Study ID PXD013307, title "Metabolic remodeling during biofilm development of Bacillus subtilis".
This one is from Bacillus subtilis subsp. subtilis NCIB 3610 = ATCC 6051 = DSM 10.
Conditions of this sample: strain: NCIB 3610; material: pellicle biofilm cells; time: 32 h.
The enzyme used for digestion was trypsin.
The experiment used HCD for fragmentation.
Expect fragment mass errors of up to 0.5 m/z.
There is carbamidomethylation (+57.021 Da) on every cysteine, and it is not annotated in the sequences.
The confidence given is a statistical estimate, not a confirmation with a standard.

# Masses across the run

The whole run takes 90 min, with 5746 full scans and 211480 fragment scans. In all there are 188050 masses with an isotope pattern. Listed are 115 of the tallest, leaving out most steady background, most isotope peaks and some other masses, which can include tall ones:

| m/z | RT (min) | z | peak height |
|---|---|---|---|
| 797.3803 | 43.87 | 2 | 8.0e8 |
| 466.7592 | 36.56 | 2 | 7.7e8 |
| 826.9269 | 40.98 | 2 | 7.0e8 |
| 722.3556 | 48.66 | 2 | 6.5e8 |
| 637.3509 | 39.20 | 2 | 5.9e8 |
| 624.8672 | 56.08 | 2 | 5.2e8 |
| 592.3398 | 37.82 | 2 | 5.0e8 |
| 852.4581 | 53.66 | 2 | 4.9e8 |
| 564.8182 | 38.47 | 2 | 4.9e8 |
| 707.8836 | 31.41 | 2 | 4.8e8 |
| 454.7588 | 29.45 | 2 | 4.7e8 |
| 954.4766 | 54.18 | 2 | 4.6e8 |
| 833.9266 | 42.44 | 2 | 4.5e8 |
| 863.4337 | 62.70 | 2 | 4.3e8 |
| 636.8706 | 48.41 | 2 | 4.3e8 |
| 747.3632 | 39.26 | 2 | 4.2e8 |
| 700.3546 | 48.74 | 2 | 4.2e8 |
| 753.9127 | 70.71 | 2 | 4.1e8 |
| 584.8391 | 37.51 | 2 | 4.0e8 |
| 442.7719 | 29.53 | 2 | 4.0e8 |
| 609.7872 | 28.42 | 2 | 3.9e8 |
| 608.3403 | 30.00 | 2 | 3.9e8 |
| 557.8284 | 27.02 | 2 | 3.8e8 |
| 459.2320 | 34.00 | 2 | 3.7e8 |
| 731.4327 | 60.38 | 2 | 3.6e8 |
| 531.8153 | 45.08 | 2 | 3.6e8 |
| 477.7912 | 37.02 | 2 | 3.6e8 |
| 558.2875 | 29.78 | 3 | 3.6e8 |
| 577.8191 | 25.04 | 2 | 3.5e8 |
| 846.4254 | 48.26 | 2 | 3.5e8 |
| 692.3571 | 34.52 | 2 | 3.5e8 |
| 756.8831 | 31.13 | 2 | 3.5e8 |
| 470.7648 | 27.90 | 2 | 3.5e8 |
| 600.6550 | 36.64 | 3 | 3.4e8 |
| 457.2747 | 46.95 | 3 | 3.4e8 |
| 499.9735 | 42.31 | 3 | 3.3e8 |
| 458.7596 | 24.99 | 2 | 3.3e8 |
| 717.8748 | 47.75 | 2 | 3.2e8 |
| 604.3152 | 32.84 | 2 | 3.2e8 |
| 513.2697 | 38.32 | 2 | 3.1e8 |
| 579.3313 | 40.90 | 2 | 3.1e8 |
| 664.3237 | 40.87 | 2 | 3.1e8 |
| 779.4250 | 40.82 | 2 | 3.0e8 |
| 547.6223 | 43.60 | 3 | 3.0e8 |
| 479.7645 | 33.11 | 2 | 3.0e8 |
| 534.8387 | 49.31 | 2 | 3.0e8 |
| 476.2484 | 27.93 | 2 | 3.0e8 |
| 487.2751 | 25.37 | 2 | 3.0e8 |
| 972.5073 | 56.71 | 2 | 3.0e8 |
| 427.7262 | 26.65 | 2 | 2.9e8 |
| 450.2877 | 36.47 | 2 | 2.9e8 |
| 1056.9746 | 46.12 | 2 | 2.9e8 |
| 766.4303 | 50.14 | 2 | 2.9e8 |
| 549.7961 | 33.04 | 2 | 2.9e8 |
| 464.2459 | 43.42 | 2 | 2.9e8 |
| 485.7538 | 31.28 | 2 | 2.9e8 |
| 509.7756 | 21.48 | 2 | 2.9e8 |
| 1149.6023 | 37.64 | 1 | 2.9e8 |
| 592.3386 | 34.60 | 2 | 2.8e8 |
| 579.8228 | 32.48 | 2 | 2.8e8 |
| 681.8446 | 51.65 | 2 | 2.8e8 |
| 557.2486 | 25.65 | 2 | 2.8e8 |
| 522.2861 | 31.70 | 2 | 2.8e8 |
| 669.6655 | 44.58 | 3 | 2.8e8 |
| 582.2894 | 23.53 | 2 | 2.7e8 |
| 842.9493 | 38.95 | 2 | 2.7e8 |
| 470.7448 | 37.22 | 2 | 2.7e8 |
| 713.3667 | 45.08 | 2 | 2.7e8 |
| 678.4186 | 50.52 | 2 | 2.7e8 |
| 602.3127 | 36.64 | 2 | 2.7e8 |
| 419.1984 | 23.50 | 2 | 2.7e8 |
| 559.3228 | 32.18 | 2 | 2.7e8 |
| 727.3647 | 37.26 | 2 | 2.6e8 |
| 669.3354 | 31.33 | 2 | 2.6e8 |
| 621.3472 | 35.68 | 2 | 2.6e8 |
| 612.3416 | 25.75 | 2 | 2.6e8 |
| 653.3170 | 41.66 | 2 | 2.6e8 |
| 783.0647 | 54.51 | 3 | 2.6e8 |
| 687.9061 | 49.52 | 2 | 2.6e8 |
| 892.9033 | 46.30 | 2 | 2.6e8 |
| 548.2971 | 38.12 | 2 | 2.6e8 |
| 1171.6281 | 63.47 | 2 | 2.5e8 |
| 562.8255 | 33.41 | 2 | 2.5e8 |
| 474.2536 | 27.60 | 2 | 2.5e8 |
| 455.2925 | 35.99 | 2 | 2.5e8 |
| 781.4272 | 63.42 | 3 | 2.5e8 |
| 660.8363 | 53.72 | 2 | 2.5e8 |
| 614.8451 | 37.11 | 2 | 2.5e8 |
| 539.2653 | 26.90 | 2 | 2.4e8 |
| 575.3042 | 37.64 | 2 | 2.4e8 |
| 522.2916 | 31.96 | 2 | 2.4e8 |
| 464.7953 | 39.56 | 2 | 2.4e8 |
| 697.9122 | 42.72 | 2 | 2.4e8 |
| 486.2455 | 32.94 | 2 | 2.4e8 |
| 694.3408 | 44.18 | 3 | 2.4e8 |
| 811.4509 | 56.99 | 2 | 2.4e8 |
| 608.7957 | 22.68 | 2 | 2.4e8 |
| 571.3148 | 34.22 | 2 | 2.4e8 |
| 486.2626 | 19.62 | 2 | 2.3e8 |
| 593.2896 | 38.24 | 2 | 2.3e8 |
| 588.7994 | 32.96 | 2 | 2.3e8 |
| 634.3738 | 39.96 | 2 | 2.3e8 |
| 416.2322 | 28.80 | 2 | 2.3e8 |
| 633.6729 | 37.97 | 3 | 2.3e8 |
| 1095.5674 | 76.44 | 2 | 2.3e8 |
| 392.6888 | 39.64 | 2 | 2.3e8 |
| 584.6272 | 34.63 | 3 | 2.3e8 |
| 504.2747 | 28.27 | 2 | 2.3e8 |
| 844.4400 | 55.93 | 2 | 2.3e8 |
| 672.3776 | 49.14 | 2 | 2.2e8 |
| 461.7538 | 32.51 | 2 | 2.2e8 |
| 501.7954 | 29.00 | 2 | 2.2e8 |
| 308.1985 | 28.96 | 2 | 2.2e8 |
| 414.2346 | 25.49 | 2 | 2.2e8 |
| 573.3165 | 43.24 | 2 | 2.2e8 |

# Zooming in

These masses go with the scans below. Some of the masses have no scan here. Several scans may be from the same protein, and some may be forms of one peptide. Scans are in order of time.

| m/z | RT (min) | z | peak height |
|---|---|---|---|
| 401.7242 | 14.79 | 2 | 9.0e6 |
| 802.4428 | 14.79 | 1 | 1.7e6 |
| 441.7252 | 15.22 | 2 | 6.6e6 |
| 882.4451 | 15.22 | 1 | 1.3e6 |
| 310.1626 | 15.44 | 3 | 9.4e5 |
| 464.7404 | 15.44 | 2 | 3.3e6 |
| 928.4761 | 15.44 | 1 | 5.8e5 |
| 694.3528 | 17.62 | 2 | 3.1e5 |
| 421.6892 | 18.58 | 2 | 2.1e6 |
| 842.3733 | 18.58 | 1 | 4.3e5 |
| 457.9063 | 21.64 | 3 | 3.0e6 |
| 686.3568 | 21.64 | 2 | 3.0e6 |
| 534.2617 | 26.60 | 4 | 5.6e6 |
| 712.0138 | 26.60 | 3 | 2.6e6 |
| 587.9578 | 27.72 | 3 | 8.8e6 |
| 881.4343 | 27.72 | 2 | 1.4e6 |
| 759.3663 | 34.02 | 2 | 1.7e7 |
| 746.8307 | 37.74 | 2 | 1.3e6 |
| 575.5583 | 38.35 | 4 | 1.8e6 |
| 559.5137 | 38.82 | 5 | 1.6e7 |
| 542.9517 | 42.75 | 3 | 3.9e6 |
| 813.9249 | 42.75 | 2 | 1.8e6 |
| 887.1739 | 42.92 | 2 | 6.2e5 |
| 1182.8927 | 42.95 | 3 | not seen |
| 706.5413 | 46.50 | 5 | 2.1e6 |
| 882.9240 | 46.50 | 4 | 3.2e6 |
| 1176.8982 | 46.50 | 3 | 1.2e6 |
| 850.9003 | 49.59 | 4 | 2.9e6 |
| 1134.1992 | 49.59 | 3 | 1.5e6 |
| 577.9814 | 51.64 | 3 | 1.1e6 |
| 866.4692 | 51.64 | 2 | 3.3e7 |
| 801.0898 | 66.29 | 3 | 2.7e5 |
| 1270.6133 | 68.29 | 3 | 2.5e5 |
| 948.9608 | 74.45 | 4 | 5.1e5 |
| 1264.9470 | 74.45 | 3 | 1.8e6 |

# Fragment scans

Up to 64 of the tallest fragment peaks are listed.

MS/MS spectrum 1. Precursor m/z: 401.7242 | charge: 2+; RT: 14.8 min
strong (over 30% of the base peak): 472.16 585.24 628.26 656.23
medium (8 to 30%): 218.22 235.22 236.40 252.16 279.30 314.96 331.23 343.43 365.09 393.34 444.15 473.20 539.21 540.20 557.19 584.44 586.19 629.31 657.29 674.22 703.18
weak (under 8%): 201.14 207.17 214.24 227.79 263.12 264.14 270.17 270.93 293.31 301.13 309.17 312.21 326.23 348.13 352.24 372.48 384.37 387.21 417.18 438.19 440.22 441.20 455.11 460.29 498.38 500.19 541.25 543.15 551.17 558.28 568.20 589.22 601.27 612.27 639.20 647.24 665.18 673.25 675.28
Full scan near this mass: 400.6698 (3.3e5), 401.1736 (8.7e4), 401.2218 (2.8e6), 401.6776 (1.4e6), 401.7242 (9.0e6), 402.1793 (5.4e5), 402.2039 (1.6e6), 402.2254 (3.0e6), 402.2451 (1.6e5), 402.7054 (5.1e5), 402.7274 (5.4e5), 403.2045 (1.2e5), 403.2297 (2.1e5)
Interpretation: GREELAK
ID confidence: very high, 99%
Source protein: Aminopeptidase AmpS (ampS, P39762)
Peak assignments:
| m/z | ion |
|---|---|
| 656.23 | b6 |
| 472.16 | b4 |
| 585.24 | b5 |
| 218.22 | y2 |
| 657.29 | b6 isotope |
| 586.19 | b5 isotope |
| 473.20 | b4 isotope |
| 314.96 | a3 |
| 331.23 | y3 |
| 455.11 | b4-NH3 |
| 201.14 | y2-NH3 |
| 589.22 | y5 |
| 214.24 | b2 |
| 326.23 | b3-NH3 |
| 568.20 | b5-NH3 |
| 460.29 | y4 |
| 639.20 | b6-NH3 |

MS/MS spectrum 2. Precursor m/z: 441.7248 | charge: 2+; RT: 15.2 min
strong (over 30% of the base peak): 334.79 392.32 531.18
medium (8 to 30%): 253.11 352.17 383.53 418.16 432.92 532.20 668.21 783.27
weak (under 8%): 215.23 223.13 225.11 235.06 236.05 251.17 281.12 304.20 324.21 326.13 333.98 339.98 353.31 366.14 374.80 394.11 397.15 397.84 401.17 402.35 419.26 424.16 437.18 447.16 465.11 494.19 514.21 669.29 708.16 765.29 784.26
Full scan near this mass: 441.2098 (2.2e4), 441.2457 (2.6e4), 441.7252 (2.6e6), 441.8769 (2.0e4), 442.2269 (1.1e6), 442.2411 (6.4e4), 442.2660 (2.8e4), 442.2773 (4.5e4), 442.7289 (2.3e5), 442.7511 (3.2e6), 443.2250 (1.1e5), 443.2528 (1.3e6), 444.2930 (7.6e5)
Interpretation: VDHLNER
ID confidence: very high, 99%
Source protein: Aminopeptidase AmpS (ampS, P39762)
Peak assignments:
| m/z | ion |
|---|---|
| 334.79 | y5++ |
| 392.32 | y6++ |
| 531.18 | y4 |
| 432.92 | precursor-H2O++ |
| 418.16 | y3 |
| 668.21 | y5 |
| 352.17 | b3 |
| 783.27 | y6 |
| 532.20 | y4 isotope |
| 419.26 | y3 isotope |
| 669.29 | y5 isotope |
| 333.98 | b3-H2O |
| 215.23 | b2 |
| 784.26 | y6 isotope |
| 304.20 | y2 |
| 401.17 | y3-NH3 |
| 353.31 | b3 isotope |
| 465.11 | b4 |

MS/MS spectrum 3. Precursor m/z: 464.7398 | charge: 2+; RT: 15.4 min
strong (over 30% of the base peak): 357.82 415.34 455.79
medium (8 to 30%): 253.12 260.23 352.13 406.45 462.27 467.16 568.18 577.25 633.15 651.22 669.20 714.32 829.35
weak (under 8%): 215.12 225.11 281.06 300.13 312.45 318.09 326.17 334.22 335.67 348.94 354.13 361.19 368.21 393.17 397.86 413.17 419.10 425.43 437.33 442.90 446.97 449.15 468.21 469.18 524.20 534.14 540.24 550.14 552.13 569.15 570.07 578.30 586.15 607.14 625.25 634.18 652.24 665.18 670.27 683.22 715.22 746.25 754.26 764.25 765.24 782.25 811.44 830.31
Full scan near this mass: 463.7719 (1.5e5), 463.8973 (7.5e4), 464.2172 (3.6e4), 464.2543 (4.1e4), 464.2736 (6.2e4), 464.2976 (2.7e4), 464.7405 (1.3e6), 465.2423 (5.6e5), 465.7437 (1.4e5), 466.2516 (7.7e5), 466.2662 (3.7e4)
Interpretation: VDHDTTIK
ID confidence: very high, 99%
Source protein: Serine-protein kinase RsbW (rsbW, P17904)
Peak assignments:
| m/z | ion |
|---|---|
| 357.82 | y6++ |
| 415.34 | y7++ |
| 455.79 | precursor-H2O++ |
| 577.25 | y5 |
| 714.32 | y6 |
| 829.35 | y7 |
| 651.22 | b6-H2O |
| 669.20 | b6 |
| 462.27 | y4 |
| 352.13 | b3 |
| 260.23 | y2 |
| 568.18 | b5 |
| 467.16 | b4 |
| 550.14 | b5-H2O |
| 764.25 | b7-H2O |
| 215.12 | b2 |
| 715.22 | y6 isotope |
| 830.31 | y7 isotope |
| 652.24 | b6-H2O isotope |
| 578.30 | y5 isotope |
| 782.25 | b7 |
| 361.19 | y3 |
| 449.15 | b4-H2O |
| 670.27 | b6 isotope |
| 765.24 | b7-H2O isotope |
| 540.24 | a5 |
| 811.44 | y7-H2O |
| 569.15 | b5 isotope |
| 468.21 | b4 isotope |

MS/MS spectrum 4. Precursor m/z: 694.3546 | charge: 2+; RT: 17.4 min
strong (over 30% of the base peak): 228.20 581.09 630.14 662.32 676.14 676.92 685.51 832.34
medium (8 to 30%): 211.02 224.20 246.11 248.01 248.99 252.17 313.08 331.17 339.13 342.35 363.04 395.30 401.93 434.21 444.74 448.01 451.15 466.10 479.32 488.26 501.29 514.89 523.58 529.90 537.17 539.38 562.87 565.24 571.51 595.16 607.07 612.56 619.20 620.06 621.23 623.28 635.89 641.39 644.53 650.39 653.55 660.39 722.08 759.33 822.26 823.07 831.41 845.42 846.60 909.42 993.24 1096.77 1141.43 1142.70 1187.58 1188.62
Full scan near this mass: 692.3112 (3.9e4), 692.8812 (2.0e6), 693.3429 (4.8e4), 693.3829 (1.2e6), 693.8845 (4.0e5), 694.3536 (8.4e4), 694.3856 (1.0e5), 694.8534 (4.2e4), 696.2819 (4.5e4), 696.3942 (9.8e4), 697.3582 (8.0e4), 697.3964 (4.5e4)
Interpretation: VQNHSGVTVAM(ox)TK
ID confidence: very high, 99%
Source protein: Serine-protein kinase RsbW (rsbW, P17904)
Peak assignments:
| m/z | ion |
|---|---|
| 685.51 | precursor-H2O++ |
| 581.09 | y11++ |
| 228.20 | b2 |
| 248.01 | y2 |
| 909.42 | y9 |
| 466.10 | y4 |
| 479.32 | b4 |
| 342.35 | b3 |
| 623.28 | b6 |
| 451.15 | a4 |
| 822.26 | y8 |
| 211.02 | b2-NH3 |
| 565.24 | y5 |
| 395.30 | y3 |

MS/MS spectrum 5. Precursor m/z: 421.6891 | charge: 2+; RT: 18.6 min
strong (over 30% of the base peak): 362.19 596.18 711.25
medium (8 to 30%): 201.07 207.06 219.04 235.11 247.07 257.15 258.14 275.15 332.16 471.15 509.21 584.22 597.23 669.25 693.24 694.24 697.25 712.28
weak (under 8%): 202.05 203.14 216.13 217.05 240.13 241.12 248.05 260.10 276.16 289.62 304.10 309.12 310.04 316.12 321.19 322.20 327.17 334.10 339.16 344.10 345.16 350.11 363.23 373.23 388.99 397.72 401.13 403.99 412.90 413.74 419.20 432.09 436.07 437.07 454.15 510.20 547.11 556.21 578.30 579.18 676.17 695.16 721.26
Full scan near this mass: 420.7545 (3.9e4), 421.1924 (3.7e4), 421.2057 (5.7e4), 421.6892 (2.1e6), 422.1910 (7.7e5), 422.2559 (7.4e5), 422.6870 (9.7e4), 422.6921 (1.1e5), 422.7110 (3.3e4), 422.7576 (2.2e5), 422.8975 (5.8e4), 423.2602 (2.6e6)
Interpretation: MDSFSQK
ID confidence: very high, 99%
Source protein: Aminopeptidase AmpS (ampS, P39762)
Peak assignments:
| m/z | ion |
|---|---|
| 711.25 | y6 |
| 596.18 | y5 |
| 362.19 | y3 |
| 247.07 | b2 |
| 219.04 | a2 |
| 712.28 | y6 isotope |
| 258.14 | y2-NH3 |
| 509.21 | y4 |
| 597.23 | y5 isotope |
| 275.15 | y2 |
| 257.15 | y2-H2O |
| 334.10 | b3 |
| 345.16 | y3-NH3 |
| 363.23 | y3 isotope |
| 316.12 | b3-H2O |
| 578.30 | y5-H2O |
| 510.20 | y4 isotope |

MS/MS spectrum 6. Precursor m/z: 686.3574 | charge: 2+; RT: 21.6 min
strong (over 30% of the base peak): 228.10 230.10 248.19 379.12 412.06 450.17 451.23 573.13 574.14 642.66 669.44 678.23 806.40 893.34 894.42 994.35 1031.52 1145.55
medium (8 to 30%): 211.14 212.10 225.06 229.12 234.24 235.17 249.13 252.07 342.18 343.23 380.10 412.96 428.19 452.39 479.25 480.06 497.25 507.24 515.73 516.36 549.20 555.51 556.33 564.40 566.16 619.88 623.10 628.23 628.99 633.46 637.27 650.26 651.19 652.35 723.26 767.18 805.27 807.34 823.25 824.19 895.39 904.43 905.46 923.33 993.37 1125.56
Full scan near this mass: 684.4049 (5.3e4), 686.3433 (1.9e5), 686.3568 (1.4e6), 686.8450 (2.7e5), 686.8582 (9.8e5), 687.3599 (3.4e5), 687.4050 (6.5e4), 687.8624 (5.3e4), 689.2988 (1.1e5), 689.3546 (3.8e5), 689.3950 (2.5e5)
Relative to scan 4, the neutral mass is about 15.99 Da lighter. The peaks in common include scan 4's b2, b3, b4, b6 and y2. Shifted by that mass, divided by the ion's charge: scan 4's y3 to 379.12, y4 to 450.17, y8 to 806.40, y9 to 893.34, y11++ to 573.13.
Interpretation: VQNHSGVTVAMTK
ID confidence: very high, 99%
Source protein: Serine-protein kinase RsbW (rsbW, P17904)
Peak assignments:
| m/z | ion |
|---|---|
| 248.19 | y2 |
| 451.23 | a4 |
| 573.13 | y11++ |
| 228.10 | b2 |
| 230.10 | y2-H2O |
| 450.17 | y4 |
| 806.40 | y8 |
| 379.12 | y3 |
| 893.34 | y9 |
| 905.46 | b9-NH3 |
| 211.14 | b2-NH3 |
| 342.18 | b3 |
| 515.73 | y10++ |
| 650.26 | y6 |
| 566.16 | b5 |
| 993.37 | b10 |
| 805.27 | b8-H2O |
| 623.10 | b6 |
| 904.43 | b9-H2O |
| 479.25 | b4 |
| 549.20 | b5-NH3 or y5 |
| 823.25 | b8 |

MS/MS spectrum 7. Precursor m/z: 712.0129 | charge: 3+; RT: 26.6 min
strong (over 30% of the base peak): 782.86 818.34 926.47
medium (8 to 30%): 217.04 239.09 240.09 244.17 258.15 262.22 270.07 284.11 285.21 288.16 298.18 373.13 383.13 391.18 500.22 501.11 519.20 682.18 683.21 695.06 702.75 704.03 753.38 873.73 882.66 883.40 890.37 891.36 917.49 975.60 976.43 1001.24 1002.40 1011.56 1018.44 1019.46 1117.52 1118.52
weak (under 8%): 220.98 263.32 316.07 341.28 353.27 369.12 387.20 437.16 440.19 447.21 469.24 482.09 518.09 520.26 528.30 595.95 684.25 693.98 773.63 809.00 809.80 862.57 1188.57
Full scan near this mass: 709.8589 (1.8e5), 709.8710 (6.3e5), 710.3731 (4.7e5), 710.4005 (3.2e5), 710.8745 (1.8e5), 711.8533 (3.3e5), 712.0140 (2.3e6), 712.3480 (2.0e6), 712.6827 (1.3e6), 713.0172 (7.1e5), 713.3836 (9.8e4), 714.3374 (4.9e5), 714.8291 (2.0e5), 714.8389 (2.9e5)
Interpretation: IAVSEACTNAVQHAYKEDK
ID confidence: very high, 99%
Source protein: Serine-protein kinase RsbW (rsbW, P17904)
Peak assignments:
| m/z | ion |
|---|---|
| 818.34 | y14++ |
| 782.86 | y13++ |
| 975.60 | y17++ |
| 519.20 | y4 |
| 262.22 | y2 |
| 702.75 | y12++ |
| 682.18 | y5 or b13-H2O++ |
| 391.18 | y3 |
| 890.37 | y7 |
| 373.13 | y3-H2O or y9+++ |
| 284.11 | b3 |
| 753.38 | y6 |
| 891.36 | y7 isotope |
| 1018.44 | y8 |
| 1117.52 | y9 |
| 882.66 | y15++ |
| 1118.52 | y9 isotope |
| 500.22 | b5 |
| 244.17 | y2-H2O |
| 1019.46 | y8 isotope |
| 520.26 | y4 isotope |
| 1188.57 | y10 |

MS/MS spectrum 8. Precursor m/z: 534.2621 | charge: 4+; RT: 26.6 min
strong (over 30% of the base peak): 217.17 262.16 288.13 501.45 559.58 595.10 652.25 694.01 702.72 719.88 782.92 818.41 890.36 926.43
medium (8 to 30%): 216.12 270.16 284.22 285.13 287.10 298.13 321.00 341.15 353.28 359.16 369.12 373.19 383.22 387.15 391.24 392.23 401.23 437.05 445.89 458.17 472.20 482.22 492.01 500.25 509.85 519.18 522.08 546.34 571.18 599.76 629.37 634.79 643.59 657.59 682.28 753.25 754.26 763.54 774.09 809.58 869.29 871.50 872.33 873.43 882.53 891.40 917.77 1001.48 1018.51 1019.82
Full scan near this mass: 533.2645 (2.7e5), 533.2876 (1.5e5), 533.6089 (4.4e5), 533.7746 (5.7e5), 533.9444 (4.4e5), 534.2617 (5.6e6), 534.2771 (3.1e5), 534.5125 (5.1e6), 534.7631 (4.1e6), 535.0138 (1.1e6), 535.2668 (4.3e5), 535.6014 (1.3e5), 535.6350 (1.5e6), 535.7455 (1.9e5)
The same neutral mass as scan 7, in a different charge state and at about the same time. Recurring here: that scan's y2, y3, y4, y6, y7, y8, y12++ and y15++.
Interpretation: IAVSEACTNAVQHAYKEDK
ID confidence: very high, 99%
Source protein: Serine-protein kinase RsbW (rsbW, P17904)
Peak assignments:
| m/z | ion |
|---|---|
| 702.72 | y12++ |
| 652.25 | y11++ |
| 595.10 | y10++ |
| 262.16 | y2 |
| 559.58 | y9++ |
| 890.36 | y7 |
| 500.25 | b5 |
| 753.25 | y6 |
| 445.89 | y7++ |
| 682.28 | y5 |
| 391.24 | y3 |
| 519.18 | y4 |
| 891.40 | y7 isotope |
| 882.53 | y15++ |
| 1018.51 | y8 |
| 1001.48 | y8-NH3 |
| 482.22 | b5-H2O |
| 472.20 | a5 |
| 571.18 | b6 |
| 284.22 | b3 |

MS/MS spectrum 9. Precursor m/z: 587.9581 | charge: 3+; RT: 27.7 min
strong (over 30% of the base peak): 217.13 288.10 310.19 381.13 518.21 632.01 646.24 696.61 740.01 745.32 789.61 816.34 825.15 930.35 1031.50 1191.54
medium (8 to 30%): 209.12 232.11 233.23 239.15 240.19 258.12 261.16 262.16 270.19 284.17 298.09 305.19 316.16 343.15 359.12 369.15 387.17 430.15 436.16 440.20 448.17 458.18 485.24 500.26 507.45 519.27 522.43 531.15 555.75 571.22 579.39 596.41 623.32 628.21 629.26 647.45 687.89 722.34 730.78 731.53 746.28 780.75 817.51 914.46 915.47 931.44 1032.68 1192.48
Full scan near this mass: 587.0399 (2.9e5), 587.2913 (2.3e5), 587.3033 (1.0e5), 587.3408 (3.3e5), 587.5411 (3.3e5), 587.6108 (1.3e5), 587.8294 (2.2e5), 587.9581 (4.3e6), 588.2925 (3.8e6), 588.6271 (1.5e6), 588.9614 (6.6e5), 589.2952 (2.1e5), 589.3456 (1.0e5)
Relative to scan 7, this peptide measures about 372.16 Da lighter. Shared peaks include scan 7's b3. Shifted by that mass: scan 7's y6 to 381.13 (y3 here), y7 to 518.21 (y4 here), y8 to 646.24 (y5 here), y9 to 745.32 (y6 here), y10 to 816.34 (y7 here).
Interpretation: IAVSEACTNAVQHAYK
ID confidence: very high, 99%
Source protein: Serine-protein kinase RsbW (rsbW, P17904)
Peak assignments:
| m/z | ion |
|---|---|
| 740.01 | y13++ |
| 789.61 | y14++ |
| 518.21 | y4 |
| 1031.50 | y9 |
| 825.15 | y15++ |
| 632.01 | y11++ |
| 745.32 | y6 |
| 646.24 | y5 |
| 930.35 | y8 |
| 816.34 | y7 |
| 1191.54 | y10 |
| 310.19 | y2 |
| 381.13 | y3 |
| 696.61 | y12++ |
| 596.41 | y10++ |
| 629.26 | y5-NH3 |
| 1032.68 | y9 isotope |
| 1192.48 | y10 isotope |
| 284.17 | b3 |
| 931.44 | y8 isotope |
| 817.51 | y7 isotope |
| 628.21 | y5-H2O |
| 746.28 | y6 isotope |
| 343.15 | a4 |
| 519.27 | y4 isotope |
| 730.78 | y13-H2O++ |
| 571.22 | b6 |

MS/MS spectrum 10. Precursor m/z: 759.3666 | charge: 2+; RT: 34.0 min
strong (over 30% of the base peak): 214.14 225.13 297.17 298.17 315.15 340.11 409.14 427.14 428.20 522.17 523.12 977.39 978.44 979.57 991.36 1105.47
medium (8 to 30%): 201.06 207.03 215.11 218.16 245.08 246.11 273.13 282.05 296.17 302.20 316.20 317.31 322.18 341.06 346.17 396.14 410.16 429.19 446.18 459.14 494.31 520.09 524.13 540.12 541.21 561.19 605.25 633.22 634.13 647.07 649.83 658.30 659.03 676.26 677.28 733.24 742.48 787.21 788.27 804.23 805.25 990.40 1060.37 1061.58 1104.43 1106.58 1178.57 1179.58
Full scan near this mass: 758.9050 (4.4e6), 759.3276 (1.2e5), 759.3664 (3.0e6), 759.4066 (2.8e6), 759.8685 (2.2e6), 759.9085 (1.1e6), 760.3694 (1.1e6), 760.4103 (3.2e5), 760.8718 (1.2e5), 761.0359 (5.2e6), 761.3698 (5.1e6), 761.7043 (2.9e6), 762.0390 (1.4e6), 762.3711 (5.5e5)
Interpretation: NVTVNWQDDEVAK
ID confidence: very high, 99%
Source protein: Aminopeptidase AmpS (ampS, P39762)
Peak assignments:
| m/z | ion |
|---|---|
| 297.17 | b3-H2O |
| 214.14 | b2 |
| 315.15 | b3 |
| 218.16 | y2 |
| 990.40 | y8 |
| 676.26 | y6 |
| 317.31 | y3 |
| 396.14 | b4-H2O |
| 804.23 | y7 |
| 658.30 | y6-H2O |
| 1104.43 | y9 |
| 446.18 | y4 |
| 561.19 | y5 |

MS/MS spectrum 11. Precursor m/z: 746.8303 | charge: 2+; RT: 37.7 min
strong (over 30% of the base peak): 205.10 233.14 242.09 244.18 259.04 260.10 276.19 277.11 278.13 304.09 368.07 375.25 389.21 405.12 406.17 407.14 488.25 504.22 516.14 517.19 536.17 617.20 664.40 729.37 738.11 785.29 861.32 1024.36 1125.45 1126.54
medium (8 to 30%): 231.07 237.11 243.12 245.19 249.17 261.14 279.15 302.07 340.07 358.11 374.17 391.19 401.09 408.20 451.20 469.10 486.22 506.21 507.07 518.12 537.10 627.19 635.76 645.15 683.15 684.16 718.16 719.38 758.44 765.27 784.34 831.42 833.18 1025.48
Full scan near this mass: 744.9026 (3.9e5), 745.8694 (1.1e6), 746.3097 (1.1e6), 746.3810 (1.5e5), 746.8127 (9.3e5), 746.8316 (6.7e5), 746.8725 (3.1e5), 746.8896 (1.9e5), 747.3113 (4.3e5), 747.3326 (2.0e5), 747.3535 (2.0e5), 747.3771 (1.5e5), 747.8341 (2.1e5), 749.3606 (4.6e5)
Interpretation: M(ox)GYTYDEIEDLK
ID confidence: very high, 99%
Source protein: Serine-protein kinase RsbW (rsbW, P17904)
Peak assignments:
| m/z | ion |
|---|---|
| 368.07 | b3 |
| 260.10 | y2 |
| 205.10 | b2 |
| 242.09 | y2-H2O |
| 375.25 | y3 |
| 1125.45 | y9 |
| 861.32 | y7 |
| 1024.36 | y8 |
| 738.11 | precursor-H2O++ |
| 1126.54 | y9 isotope |
| 504.22 | y4 |
| 617.20 | y5 |
| 358.11 | y3-NH3 |
| 486.22 | y4-H2O |
| 451.20 | b4-H2O |
| 469.10 | b4 |
| 340.07 | a3 |
| 1025.48 | y8 isotope |

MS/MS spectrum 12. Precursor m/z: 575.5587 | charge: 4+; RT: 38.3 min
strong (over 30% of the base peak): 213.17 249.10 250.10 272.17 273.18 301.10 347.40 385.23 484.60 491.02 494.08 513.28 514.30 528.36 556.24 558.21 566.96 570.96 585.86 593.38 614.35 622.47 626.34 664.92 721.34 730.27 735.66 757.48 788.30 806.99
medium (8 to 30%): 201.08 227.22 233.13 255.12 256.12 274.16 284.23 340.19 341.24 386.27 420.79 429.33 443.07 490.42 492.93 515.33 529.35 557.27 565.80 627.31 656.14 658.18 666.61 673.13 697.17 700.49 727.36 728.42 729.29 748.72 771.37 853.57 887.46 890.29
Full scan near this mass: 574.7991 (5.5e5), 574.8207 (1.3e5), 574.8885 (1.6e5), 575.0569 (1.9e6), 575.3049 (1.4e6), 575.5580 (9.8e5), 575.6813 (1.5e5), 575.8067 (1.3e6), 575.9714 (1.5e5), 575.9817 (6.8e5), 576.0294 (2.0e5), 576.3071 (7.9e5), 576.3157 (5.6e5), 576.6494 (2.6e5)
Interpretation: HYAALHYQAEGTDLTIKLPR with an M+2 precursor
ID confidence: very high, 99%
Source protein: Aminopeptidase AmpS (ampS, P39762)
Peak assignments:
| m/z | ion |
|---|---|
| 513.28 | y4 |
| 347.40 | b6++ |
| 273.18 | a2 |
| 301.10 | b2 |
| 558.21 | b15+++ |
| 385.23 | y3 |
| 556.24 | b5 |
| 626.34 | y5 |
| 272.17 | y2 |
| 721.34 | y13++ |
| 528.36 | b9++ |
| 420.79 | y7++ |
| 727.36 | y6 |
| 255.12 | y2-NH3 |
| 666.61 | y18+++ |
| 492.93 | b8++ |

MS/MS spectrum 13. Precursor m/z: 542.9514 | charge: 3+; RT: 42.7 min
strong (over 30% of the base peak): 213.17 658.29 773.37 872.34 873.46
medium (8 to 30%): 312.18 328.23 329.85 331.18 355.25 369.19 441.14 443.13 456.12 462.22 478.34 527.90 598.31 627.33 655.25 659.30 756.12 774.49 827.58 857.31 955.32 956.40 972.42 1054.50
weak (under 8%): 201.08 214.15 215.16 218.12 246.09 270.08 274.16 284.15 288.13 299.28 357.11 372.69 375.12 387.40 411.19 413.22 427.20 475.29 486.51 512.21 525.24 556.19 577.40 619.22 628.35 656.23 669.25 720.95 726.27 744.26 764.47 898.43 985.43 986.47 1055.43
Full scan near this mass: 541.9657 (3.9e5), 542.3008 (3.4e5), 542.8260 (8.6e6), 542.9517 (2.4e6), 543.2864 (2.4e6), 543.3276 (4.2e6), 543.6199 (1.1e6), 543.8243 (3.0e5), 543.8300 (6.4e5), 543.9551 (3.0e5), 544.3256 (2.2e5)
Interpretation: VSWTVVGAASAGWAHK
ID confidence: very high, 99%
Source protein: Aminopeptidase AmpS (ampS, P39762)
Peak assignments:
| m/z | ion |
|---|---|
| 955.32 | y10 |
| 527.90 | y11++ |
| 756.12 | y7 or y15-NH3++ |
| 827.58 | y8 |
| 1054.50 | y11 |
| 598.31 | y5 |
| 478.34 | y10++ |
| 355.25 | y3 |
| 456.12 | b4-H2O |
| 284.15 | y2 |
| 669.25 | y6 |
| 720.95 | y14++ |
| 577.40 | y12++ |
| 1055.43 | y11 isotope |
| 898.43 | y9 |
| 764.47 | y15++ |

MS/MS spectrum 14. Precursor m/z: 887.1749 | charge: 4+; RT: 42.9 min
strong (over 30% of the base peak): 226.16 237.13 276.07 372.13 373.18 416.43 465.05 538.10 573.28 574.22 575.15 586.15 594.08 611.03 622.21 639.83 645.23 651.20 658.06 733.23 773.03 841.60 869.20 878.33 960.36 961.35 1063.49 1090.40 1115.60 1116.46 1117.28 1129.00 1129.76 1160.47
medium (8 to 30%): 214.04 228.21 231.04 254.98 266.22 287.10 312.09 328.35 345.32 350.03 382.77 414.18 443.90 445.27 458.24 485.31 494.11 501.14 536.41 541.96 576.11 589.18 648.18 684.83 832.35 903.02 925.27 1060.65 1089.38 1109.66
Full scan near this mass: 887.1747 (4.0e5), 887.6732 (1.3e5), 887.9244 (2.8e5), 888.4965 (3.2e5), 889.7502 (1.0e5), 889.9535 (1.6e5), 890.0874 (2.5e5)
Interpretation: KHVWAGAGSVNESGHEFM(ox)ANMPTEEVFTLPQK with an M+1 precursor
ID confidence: moderate, 80%
Other possibilities: KHVWAGAGSVNESGHEFMANM(ox)PTEEVFTLPQK with an M+1 precursor (very low, 5%)
Same sequence; the site is what is uncertain.
Source protein: Aminopeptidase AmpS (ampS, P39762)
Peak assignments (top candidate):
| m/z | ion |
|---|---|
| 372.13 | y3 |
| 1063.49 | b20++ |
| 1129.00 | b21++ |
| 622.21 | b5 |
| 733.23 | y6 |
| 1090.40 | y9 |
| 586.15 | y5 |
| 276.07 | b4++ |
| 832.35 | y7 |
| 1089.38 | b11-H2O |
| 266.22 | b2 |
| 312.09 | b5++ |
| 485.31 | y4 |

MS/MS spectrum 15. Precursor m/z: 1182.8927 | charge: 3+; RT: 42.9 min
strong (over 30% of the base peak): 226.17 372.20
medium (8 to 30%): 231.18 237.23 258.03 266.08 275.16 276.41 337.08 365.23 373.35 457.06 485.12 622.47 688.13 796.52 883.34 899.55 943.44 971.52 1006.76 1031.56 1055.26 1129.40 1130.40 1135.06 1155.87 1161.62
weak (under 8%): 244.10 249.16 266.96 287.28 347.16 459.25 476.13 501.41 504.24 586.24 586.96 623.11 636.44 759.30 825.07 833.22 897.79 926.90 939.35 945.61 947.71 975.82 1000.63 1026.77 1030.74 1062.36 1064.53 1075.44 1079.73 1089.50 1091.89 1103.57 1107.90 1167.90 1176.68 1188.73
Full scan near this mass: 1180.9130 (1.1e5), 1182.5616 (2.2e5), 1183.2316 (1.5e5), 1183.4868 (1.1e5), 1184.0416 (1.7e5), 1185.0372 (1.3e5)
Interpretation: KHVWAGAGSVNESGHEFMAN(deam)M(ox)PTEEVFTLPQK with an M+1 precursor
ID confidence: low, 45%
Other possibilities: KHVWAGAGSVNESGHEFMANM(ox)PTEEVFTLPQK with an M+2 precursor (very low, 20%); KHVWAGAGSVNESGHEFM(ox)ANMPTEEVFTLPQK with an M+2 precursor (very low, 10%); KHVWAGAGSVN(deam)ESGHEFMANM(ox)PTEEVFTLPQK with an M+1 precursor (very low, 10%)
Source protein: Aminopeptidase AmpS (ampS, P39762)
Peak assignments (top candidate):
| m/z | ion |
|---|---|
| 372.20 | y3 |
| 365.23 | b3 |
| 266.08 | b2 |
| 258.03 | y2-NH3 |
| 1129.40 | b21++ |
| 373.35 | y3 isotope |
| 622.47 | b5 |
| 276.41 | b4++ |
| 275.16 | y2 |
| 1155.87 | y20++ |
| 943.44 | y8-H2O |
| 347.16 | b3-H2O |
| 586.24 | y5 |
| 1089.50 | b11-H2O |
| 249.16 | b2-NH3 |

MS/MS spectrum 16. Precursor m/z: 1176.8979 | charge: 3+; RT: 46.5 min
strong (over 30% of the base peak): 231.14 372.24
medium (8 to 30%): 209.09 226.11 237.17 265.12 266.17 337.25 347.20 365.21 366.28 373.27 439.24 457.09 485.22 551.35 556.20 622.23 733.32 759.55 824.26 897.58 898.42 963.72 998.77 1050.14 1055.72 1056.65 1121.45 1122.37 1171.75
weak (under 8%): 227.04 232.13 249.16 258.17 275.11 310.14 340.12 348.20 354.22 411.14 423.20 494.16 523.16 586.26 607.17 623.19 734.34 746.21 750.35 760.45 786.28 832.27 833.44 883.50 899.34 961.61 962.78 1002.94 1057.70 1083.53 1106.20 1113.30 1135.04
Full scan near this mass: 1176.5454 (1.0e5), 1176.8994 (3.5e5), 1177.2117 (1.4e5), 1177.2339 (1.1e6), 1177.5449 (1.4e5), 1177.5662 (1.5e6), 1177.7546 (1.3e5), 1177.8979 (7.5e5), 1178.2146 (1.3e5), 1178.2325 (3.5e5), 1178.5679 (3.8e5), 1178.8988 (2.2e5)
Interpretation: KHVWAGAGSVNESGHEFMANMPTEEVFTLPQK
ID confidence: very high, 99%
Source protein: Aminopeptidase AmpS (ampS, P39762)
Peak assignments:
| m/z | ion |
|---|---|
| 372.24 | y3 |
| 824.26 | b16++ |
| 365.21 | b3 |
| 1121.45 | b21++ |
| 266.17 | b2 |
| 373.27 | y3 isotope |
| 347.20 | b3-H2O |
| 998.77 | b19++ |
| 622.23 | b5 |
| 1055.72 | b20++ or y29+++ |
| 897.58 | b17++ |
| 337.25 | a3 |
| 485.22 | y4 |
| 551.35 | b4 |
| 733.32 | y6 |
| 759.55 | b15++ |
| 366.28 | b3 isotope |
| 586.26 | y5 |
| 623.19 | b5 isotope |
| 340.12 | b6++ |
| 275.11 | y2 |
| 249.16 | b2-NH3 |
| 750.35 | b7 |
| 354.22 | y3-H2O |
| 734.34 | y6 isotope |
| 258.17 | y2-NH3 |
| 961.61 | y8 |

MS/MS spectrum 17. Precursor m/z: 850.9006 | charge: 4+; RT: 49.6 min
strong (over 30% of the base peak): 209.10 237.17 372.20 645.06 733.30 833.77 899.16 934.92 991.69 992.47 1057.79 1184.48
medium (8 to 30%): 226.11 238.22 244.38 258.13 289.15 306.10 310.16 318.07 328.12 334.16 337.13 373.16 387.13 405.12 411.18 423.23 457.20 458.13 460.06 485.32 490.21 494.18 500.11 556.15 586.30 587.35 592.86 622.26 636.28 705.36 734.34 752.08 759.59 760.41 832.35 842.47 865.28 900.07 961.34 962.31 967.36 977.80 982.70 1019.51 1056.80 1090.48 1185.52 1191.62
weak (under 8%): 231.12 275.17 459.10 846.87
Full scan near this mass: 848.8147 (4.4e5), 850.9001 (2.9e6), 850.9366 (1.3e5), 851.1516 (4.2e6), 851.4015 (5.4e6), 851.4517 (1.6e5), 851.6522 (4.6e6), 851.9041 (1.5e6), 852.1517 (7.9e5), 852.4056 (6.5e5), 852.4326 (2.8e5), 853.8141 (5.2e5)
Relative to scan 16, the neutral mass is about 128.10 Da lighter. The peaks in common include scan 16's y2, y3, y4, y5 and y6. Shifted by that mass, divided by the ion's charge: that scan's b3 to 237.17 (b2 here), b4 to 423.23 (b3 here), b5 to 494.18 (b4 here), b7 to 622.26 (b6 here), b17++ to 833.77 (b16++ here).
Interpretation: HVWAGAGSVNESGHEFMANMPTEEVFTLPQK
ID confidence: very high, 99%
Source protein: Aminopeptidase AmpS (ampS, P39762)
Peak assignments:
| m/z | ion |
|---|---|
| 372.20 | y3 |
| 991.69 | b19++ |
| 237.17 | b2 |
| 833.77 | b16++ |
| 209.10 | a2 |
| 733.30 | y6 |
| 645.06 | y11++ |
| 899.16 | b17++ |
| 485.32 | y4 |
| 373.16 | y3 isotope |
| 405.12 | b3-H2O |
| 586.30 | y5 |
| 494.18 | b4 |
| 1056.80 | b20++ |
| 734.34 | y6 isotope |
| 423.23 | b3 |
| 1090.48 | y9 or b11-H2O |
| 832.35 | y7 |
| 1191.62 | y10 |
| 622.26 | b6 |
| 258.13 | y2-NH3 |
| 865.28 | b9 |
| 490.21 | b10++ |
| 275.17 | y2 |

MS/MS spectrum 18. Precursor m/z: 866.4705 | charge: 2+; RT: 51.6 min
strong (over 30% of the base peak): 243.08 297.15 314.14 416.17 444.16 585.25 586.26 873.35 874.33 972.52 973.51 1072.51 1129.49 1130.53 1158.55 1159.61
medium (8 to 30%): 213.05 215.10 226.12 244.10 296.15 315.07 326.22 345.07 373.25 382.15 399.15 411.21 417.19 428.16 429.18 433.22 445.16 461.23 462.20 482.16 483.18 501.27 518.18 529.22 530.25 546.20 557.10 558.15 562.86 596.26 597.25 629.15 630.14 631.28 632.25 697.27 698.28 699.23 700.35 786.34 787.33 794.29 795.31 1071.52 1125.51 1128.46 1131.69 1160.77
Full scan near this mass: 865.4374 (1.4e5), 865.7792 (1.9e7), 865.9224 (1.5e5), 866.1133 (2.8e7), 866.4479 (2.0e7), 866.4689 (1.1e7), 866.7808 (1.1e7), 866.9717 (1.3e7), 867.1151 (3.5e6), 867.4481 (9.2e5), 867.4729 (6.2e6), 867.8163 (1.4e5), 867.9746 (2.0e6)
Interpretation: NGAAFISVVSSNPDLLK
ID confidence: very high, 99%
Source protein: Aminopeptidase AmpS (ampS, P39762)
Peak assignments:
| m/z | ion |
|---|---|
| 243.08 | b3 |
| 314.14 | b4 |
| 1158.55 | y11 |
| 585.25 | y5 |
| 972.52 | y9 |
| 444.16 | b5-NH3 |
| 873.35 | y8 |
| 297.15 | b4-NH3 |
| 373.25 | y3 |
| 461.23 | b5 |
| 699.23 | y6 |
| 786.34 | y7 |
| 1071.52 | y10 |
| 296.15 | b4-H2O |
| 433.22 | a5 |
| 226.12 | b3-NH3 |
| 215.10 | a3 |
| 546.20 | a6 |

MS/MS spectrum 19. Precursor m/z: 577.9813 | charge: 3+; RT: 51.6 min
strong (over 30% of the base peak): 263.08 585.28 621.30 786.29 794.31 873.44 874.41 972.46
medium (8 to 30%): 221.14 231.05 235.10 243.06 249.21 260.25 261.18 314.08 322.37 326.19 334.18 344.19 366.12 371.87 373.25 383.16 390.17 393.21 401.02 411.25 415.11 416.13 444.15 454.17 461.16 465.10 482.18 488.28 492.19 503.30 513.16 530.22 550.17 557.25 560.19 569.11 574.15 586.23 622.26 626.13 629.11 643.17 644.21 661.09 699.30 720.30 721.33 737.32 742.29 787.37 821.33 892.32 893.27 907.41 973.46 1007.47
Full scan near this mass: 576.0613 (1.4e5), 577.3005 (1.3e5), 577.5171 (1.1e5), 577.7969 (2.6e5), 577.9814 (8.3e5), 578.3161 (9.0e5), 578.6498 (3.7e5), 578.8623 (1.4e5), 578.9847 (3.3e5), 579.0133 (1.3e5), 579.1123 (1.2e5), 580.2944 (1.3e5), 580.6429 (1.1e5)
The same neutral mass as scan 18, at another charge and at about the same time. Recurring here: scan 18's b4, b5, y3, y5, y6, y7, y8 and y9.
Interpretation: NGAAFISVVSSNPDLLK
ID confidence: very high, 99%
Source protein: Aminopeptidase AmpS (ampS, P39762)
Peak assignments:
| m/z | ion |
|---|---|
| 873.44 | y8 |
| 585.28 | y5 |
| 972.46 | y9 |
| 786.29 | y7 |
| 874.41 | y8 isotope |
| 243.06 | b3 |
| 699.30 | y6 |
| 314.08 | b4 |
| 574.15 | b6 or b12++ |
| 373.25 | y3 |
| 973.46 | y9 isotope |
| 444.15 | b5-NH3 |
| 742.29 | b8-H2O |
| 461.16 | b5 |
| 787.37 | y7 isotope |
| 586.23 | y5 isotope |
| 260.25 | y2 |
| 488.28 | y4 |

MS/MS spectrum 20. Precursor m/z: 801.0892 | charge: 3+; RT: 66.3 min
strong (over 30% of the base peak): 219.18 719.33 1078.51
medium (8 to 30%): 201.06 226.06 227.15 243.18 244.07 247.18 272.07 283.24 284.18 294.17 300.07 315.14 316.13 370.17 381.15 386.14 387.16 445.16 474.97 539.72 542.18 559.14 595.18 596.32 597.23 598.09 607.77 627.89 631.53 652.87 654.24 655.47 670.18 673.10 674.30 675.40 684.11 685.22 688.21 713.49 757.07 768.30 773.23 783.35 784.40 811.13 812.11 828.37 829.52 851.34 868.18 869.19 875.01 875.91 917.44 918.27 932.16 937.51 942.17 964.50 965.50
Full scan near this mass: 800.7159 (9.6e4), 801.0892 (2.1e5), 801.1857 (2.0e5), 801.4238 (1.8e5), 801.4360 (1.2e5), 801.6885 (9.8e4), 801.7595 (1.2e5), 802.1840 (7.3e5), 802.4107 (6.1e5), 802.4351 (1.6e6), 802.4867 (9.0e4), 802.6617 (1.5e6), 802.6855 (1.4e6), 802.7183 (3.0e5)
Interpretation: VFPGKSEEEAIHLLWEEIFK
ID confidence: very low, 35%
Other possibilities: other (moderate, 65%)
Source protein: Aminopeptidase AmpS (ampS, P39762), if the peptide is right
Peak assignments:
| m/z | ion |
|---|---|
| 719.33 | b13++ or y18+++ |
| 1078.51 | y18++ |
| 219.18 | a2 |
| 294.17 | y2 |
| 964.50 | y7 |
| 247.18 | b2 |
| 851.34 | y6 |
| 965.50 | y7 isotope |

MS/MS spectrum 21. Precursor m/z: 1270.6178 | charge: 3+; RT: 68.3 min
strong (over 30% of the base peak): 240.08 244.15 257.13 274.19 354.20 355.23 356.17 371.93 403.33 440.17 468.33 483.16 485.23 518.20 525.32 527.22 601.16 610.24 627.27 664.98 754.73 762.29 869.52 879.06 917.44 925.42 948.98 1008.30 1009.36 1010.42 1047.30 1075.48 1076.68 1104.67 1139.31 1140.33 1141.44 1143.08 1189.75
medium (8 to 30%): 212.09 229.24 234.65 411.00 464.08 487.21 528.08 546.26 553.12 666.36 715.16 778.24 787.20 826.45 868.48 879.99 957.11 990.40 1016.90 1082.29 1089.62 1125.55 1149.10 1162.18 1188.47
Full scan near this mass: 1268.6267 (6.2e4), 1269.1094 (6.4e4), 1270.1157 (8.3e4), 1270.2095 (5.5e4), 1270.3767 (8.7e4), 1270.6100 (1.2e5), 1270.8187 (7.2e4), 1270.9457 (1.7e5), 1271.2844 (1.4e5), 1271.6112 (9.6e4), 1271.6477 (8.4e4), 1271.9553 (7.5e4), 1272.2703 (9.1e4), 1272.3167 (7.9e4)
Interpretation: QQDLGPYTPSHTVDQLSEGGLGLYLMETLM(ox)DEVR with an M+1 precursor
ID confidence: high, 85%
Other possibilities: other (very low, 15%)
Source protein: Serine-protein kinase RsbW (rsbW, P17904)
Peak assignments:
| m/z | ion |
|---|---|
| 1139.31 | y9 |
| 257.13 | b2 |
| 1141.44 | b22++ |
| 1140.33 | y9 isotope |
| 518.20 | y4 |
| 403.33 | y3 |
| 371.93 | b3 |
| 485.23 | b4 |
| 274.19 | y2 |
| 1008.30 | y8 |
| 778.24 | y6 |
| 1188.47 | b23-H2O++ |

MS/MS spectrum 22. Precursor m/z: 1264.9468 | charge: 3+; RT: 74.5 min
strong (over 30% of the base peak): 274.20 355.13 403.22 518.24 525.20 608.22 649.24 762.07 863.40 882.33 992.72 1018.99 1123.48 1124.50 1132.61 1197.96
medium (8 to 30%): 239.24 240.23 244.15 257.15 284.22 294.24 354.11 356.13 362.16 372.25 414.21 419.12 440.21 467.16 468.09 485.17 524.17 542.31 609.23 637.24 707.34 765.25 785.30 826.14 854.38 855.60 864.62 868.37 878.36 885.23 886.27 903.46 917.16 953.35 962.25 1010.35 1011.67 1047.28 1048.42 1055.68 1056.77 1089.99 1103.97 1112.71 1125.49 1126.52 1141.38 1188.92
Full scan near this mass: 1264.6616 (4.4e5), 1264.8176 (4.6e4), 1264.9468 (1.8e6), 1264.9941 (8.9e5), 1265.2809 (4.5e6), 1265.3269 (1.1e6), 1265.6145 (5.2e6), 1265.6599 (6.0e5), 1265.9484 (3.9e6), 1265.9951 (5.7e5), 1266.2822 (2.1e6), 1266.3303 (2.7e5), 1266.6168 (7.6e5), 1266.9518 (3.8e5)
Interpretation: QQDLGPYTPSHTVDQLSEGGLGLYLMETLMDEVR
ID confidence: very high, 99%
Source protein: Serine-protein kinase RsbW (rsbW, P17904)
Peak assignments:
| m/z | ion |
|---|---|
| 1123.48 | y9 |
| 863.40 | y7 |
| 1124.50 | y9 isotope |
| 355.13 | b3-NH3 |
| 649.24 | y5 |
| 403.22 | y3 |
| 518.24 | y4 |
| 1197.96 | b23++ |
| 525.20 | b5-NH3 |
| 274.20 | y2 |
| 354.11 | b3-H2O |
| 372.25 | b3 |
| 257.15 | b2 |
| 485.17 | b4 |
| 542.31 | b5 |
| 1141.38 | y31+++ or b22++ |
| 903.46 | b8 |
| 1112.71 | b21++ |
| 785.30 | b7-NH3 or y13++ |
| 356.13 | b3-NH3 isotope |

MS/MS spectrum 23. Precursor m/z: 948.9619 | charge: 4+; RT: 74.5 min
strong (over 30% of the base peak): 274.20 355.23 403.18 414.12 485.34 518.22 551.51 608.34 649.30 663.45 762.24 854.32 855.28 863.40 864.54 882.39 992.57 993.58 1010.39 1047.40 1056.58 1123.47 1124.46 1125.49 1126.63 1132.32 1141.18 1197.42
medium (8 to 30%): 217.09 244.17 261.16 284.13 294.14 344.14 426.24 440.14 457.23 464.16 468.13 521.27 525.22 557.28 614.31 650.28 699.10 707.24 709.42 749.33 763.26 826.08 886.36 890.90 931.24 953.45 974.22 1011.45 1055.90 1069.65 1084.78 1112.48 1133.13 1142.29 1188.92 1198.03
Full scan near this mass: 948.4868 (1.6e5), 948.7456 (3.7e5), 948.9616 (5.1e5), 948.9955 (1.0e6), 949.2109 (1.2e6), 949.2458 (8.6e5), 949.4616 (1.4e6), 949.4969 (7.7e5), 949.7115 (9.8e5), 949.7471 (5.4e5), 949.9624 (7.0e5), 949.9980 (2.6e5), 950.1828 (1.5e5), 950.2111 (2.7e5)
Same neutral mass as scan 22, in a different charge state and at about the same time. Shared peaks include scan 22's b4, b21++, y2, y3, y4, y5, y7 and y9.
Interpretation: QQDLGPYTPSHTVDQLSEGGLGLYLMETLMDEVR
ID confidence: high, 90%
Source protein: Serine-protein kinase RsbW (rsbW, P17904)
Peak assignments:
| m/z | ion |
|---|---|
| 1123.47 | y9 |
| 649.30 | y5 |
| 992.57 | y8 |
| 1141.18 | b22++ |
| 518.22 | y4 |
| 863.40 | y7 |
| 762.24 | y6 |
| 1124.46 | y9 isotope |
| 403.18 | y3 |
| 274.20 | y2 |
| 864.54 | y7 isotope |
| 485.34 | b4 |
| 1197.42 | b23++ |
| 993.58 | y8 isotope |
| 663.45 | b12++ |
| 344.14 | a3 |
| 890.90 | b16++ |
| 763.26 | y6 isotope |
| 650.28 | y5 isotope |
| 525.22 | b5-NH3 |
| 457.23 | a4 |
| 468.13 | b4-NH3 |
| 1112.48 | b21++ |
| 1055.90 | b20++ |
| 886.36 | b8-NH3 |
| 1084.78 | y29+++ |

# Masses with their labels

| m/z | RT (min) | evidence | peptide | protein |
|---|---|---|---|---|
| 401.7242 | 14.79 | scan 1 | GREELAK | ampS |
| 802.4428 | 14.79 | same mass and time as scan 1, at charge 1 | GREELAK | ampS |
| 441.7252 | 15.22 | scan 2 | VDHLNER | ampS |
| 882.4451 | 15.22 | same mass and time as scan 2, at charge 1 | VDHLNER | ampS |
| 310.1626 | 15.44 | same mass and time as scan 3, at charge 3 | VDHDTTIK | rsbW |
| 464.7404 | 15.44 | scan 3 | VDHDTTIK | rsbW |
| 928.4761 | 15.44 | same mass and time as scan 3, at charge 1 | VDHDTTIK | rsbW |
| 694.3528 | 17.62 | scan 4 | VQNHSGVTVAM(ox)TK | rsbW |
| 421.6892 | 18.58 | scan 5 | MDSFSQK | ampS |
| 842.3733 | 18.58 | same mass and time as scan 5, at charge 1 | MDSFSQK | ampS |
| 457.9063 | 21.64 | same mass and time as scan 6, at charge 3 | VQNHSGVTVAMTK | rsbW |
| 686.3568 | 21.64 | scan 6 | VQNHSGVTVAMTK | rsbW |
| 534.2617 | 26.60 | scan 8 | IAVSEACTNAVQHAYKEDK | rsbW |
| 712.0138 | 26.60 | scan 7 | IAVSEACTNAVQHAYKEDK | rsbW |
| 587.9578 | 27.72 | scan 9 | IAVSEACTNAVQHAYK | rsbW |
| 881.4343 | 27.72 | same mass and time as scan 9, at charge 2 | IAVSEACTNAVQHAYK | rsbW |
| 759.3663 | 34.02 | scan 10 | NVTVNWQDDEVAK | ampS |
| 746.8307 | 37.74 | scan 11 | M(ox)GYTYDEIEDLK | rsbW |
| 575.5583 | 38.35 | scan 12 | HYAALHYQAEGTDLTIKLPR with an M+2 precursor | ampS |
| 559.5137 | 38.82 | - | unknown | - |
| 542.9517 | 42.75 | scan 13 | VSWTVVGAASAGWAHK | ampS |
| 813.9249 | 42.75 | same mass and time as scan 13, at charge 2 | VSWTVVGAASAGWAHK | ampS |
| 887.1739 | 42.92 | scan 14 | KHVWAGAGSVNESGHEFM(ox)ANMPTEEVFTLPQK with an M+1 precursor (site uncertain) | ampS |
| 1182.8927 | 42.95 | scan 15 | KHVWAGAGSVNESGHEFMAN(deam)M(ox)PTEEVFTLPQK with an M+1 precursor (modification uncertain) | ampS |
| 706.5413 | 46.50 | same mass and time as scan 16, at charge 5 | KHVWAGAGSVNESGHEFMANMPTEEVFTLPQK | ampS |
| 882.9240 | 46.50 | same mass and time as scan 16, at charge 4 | KHVWAGAGSVNESGHEFMANMPTEEVFTLPQK | ampS |
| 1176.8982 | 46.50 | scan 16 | KHVWAGAGSVNESGHEFMANMPTEEVFTLPQK | ampS |
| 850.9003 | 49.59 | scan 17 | HVWAGAGSVNESGHEFMANMPTEEVFTLPQK | ampS |
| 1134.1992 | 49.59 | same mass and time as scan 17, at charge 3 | HVWAGAGSVNESGHEFMANMPTEEVFTLPQK | ampS |
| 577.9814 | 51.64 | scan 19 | NGAAFISVVSSNPDLLK | ampS |
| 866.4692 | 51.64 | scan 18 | NGAAFISVVSSNPDLLK | ampS |
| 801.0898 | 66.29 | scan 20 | VFPGKSEEEAIHLLWEEIFK (only a guess) | ampS, if the peptide is right |
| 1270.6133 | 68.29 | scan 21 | QQDLGPYTPSHTVDQLSEGGLGLYLMETLM(ox)DEVR with an M+1 precursor | rsbW |
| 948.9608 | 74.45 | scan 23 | QQDLGPYTPSHTVDQLSEGGLGLYLMETLMDEVR | rsbW |
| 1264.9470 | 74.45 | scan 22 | QQDLGPYTPSHTVDQLSEGGLGLYLMETLMDEVR | rsbW |

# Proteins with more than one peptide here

- Scans 1, 2, 5, 10, 12, 13, 14, 15, 16, 17, 18 and 19: 9 peptides of Aminopeptidase AmpS (ampS, P39762). These scans cover residues 1-7, 54-66, 87-110, 140-155 and 199-257 of its 410 residues. Scan 20 may belong here too.
- Scans 3, 4, 6, 7, 8, 9, 11, 21, 22 and 23: 6 peptides of Serine-protein kinase RsbW (rsbW, P17904). These scans cover residues 33-63, 95-141 and 148-155 of its 160 residues.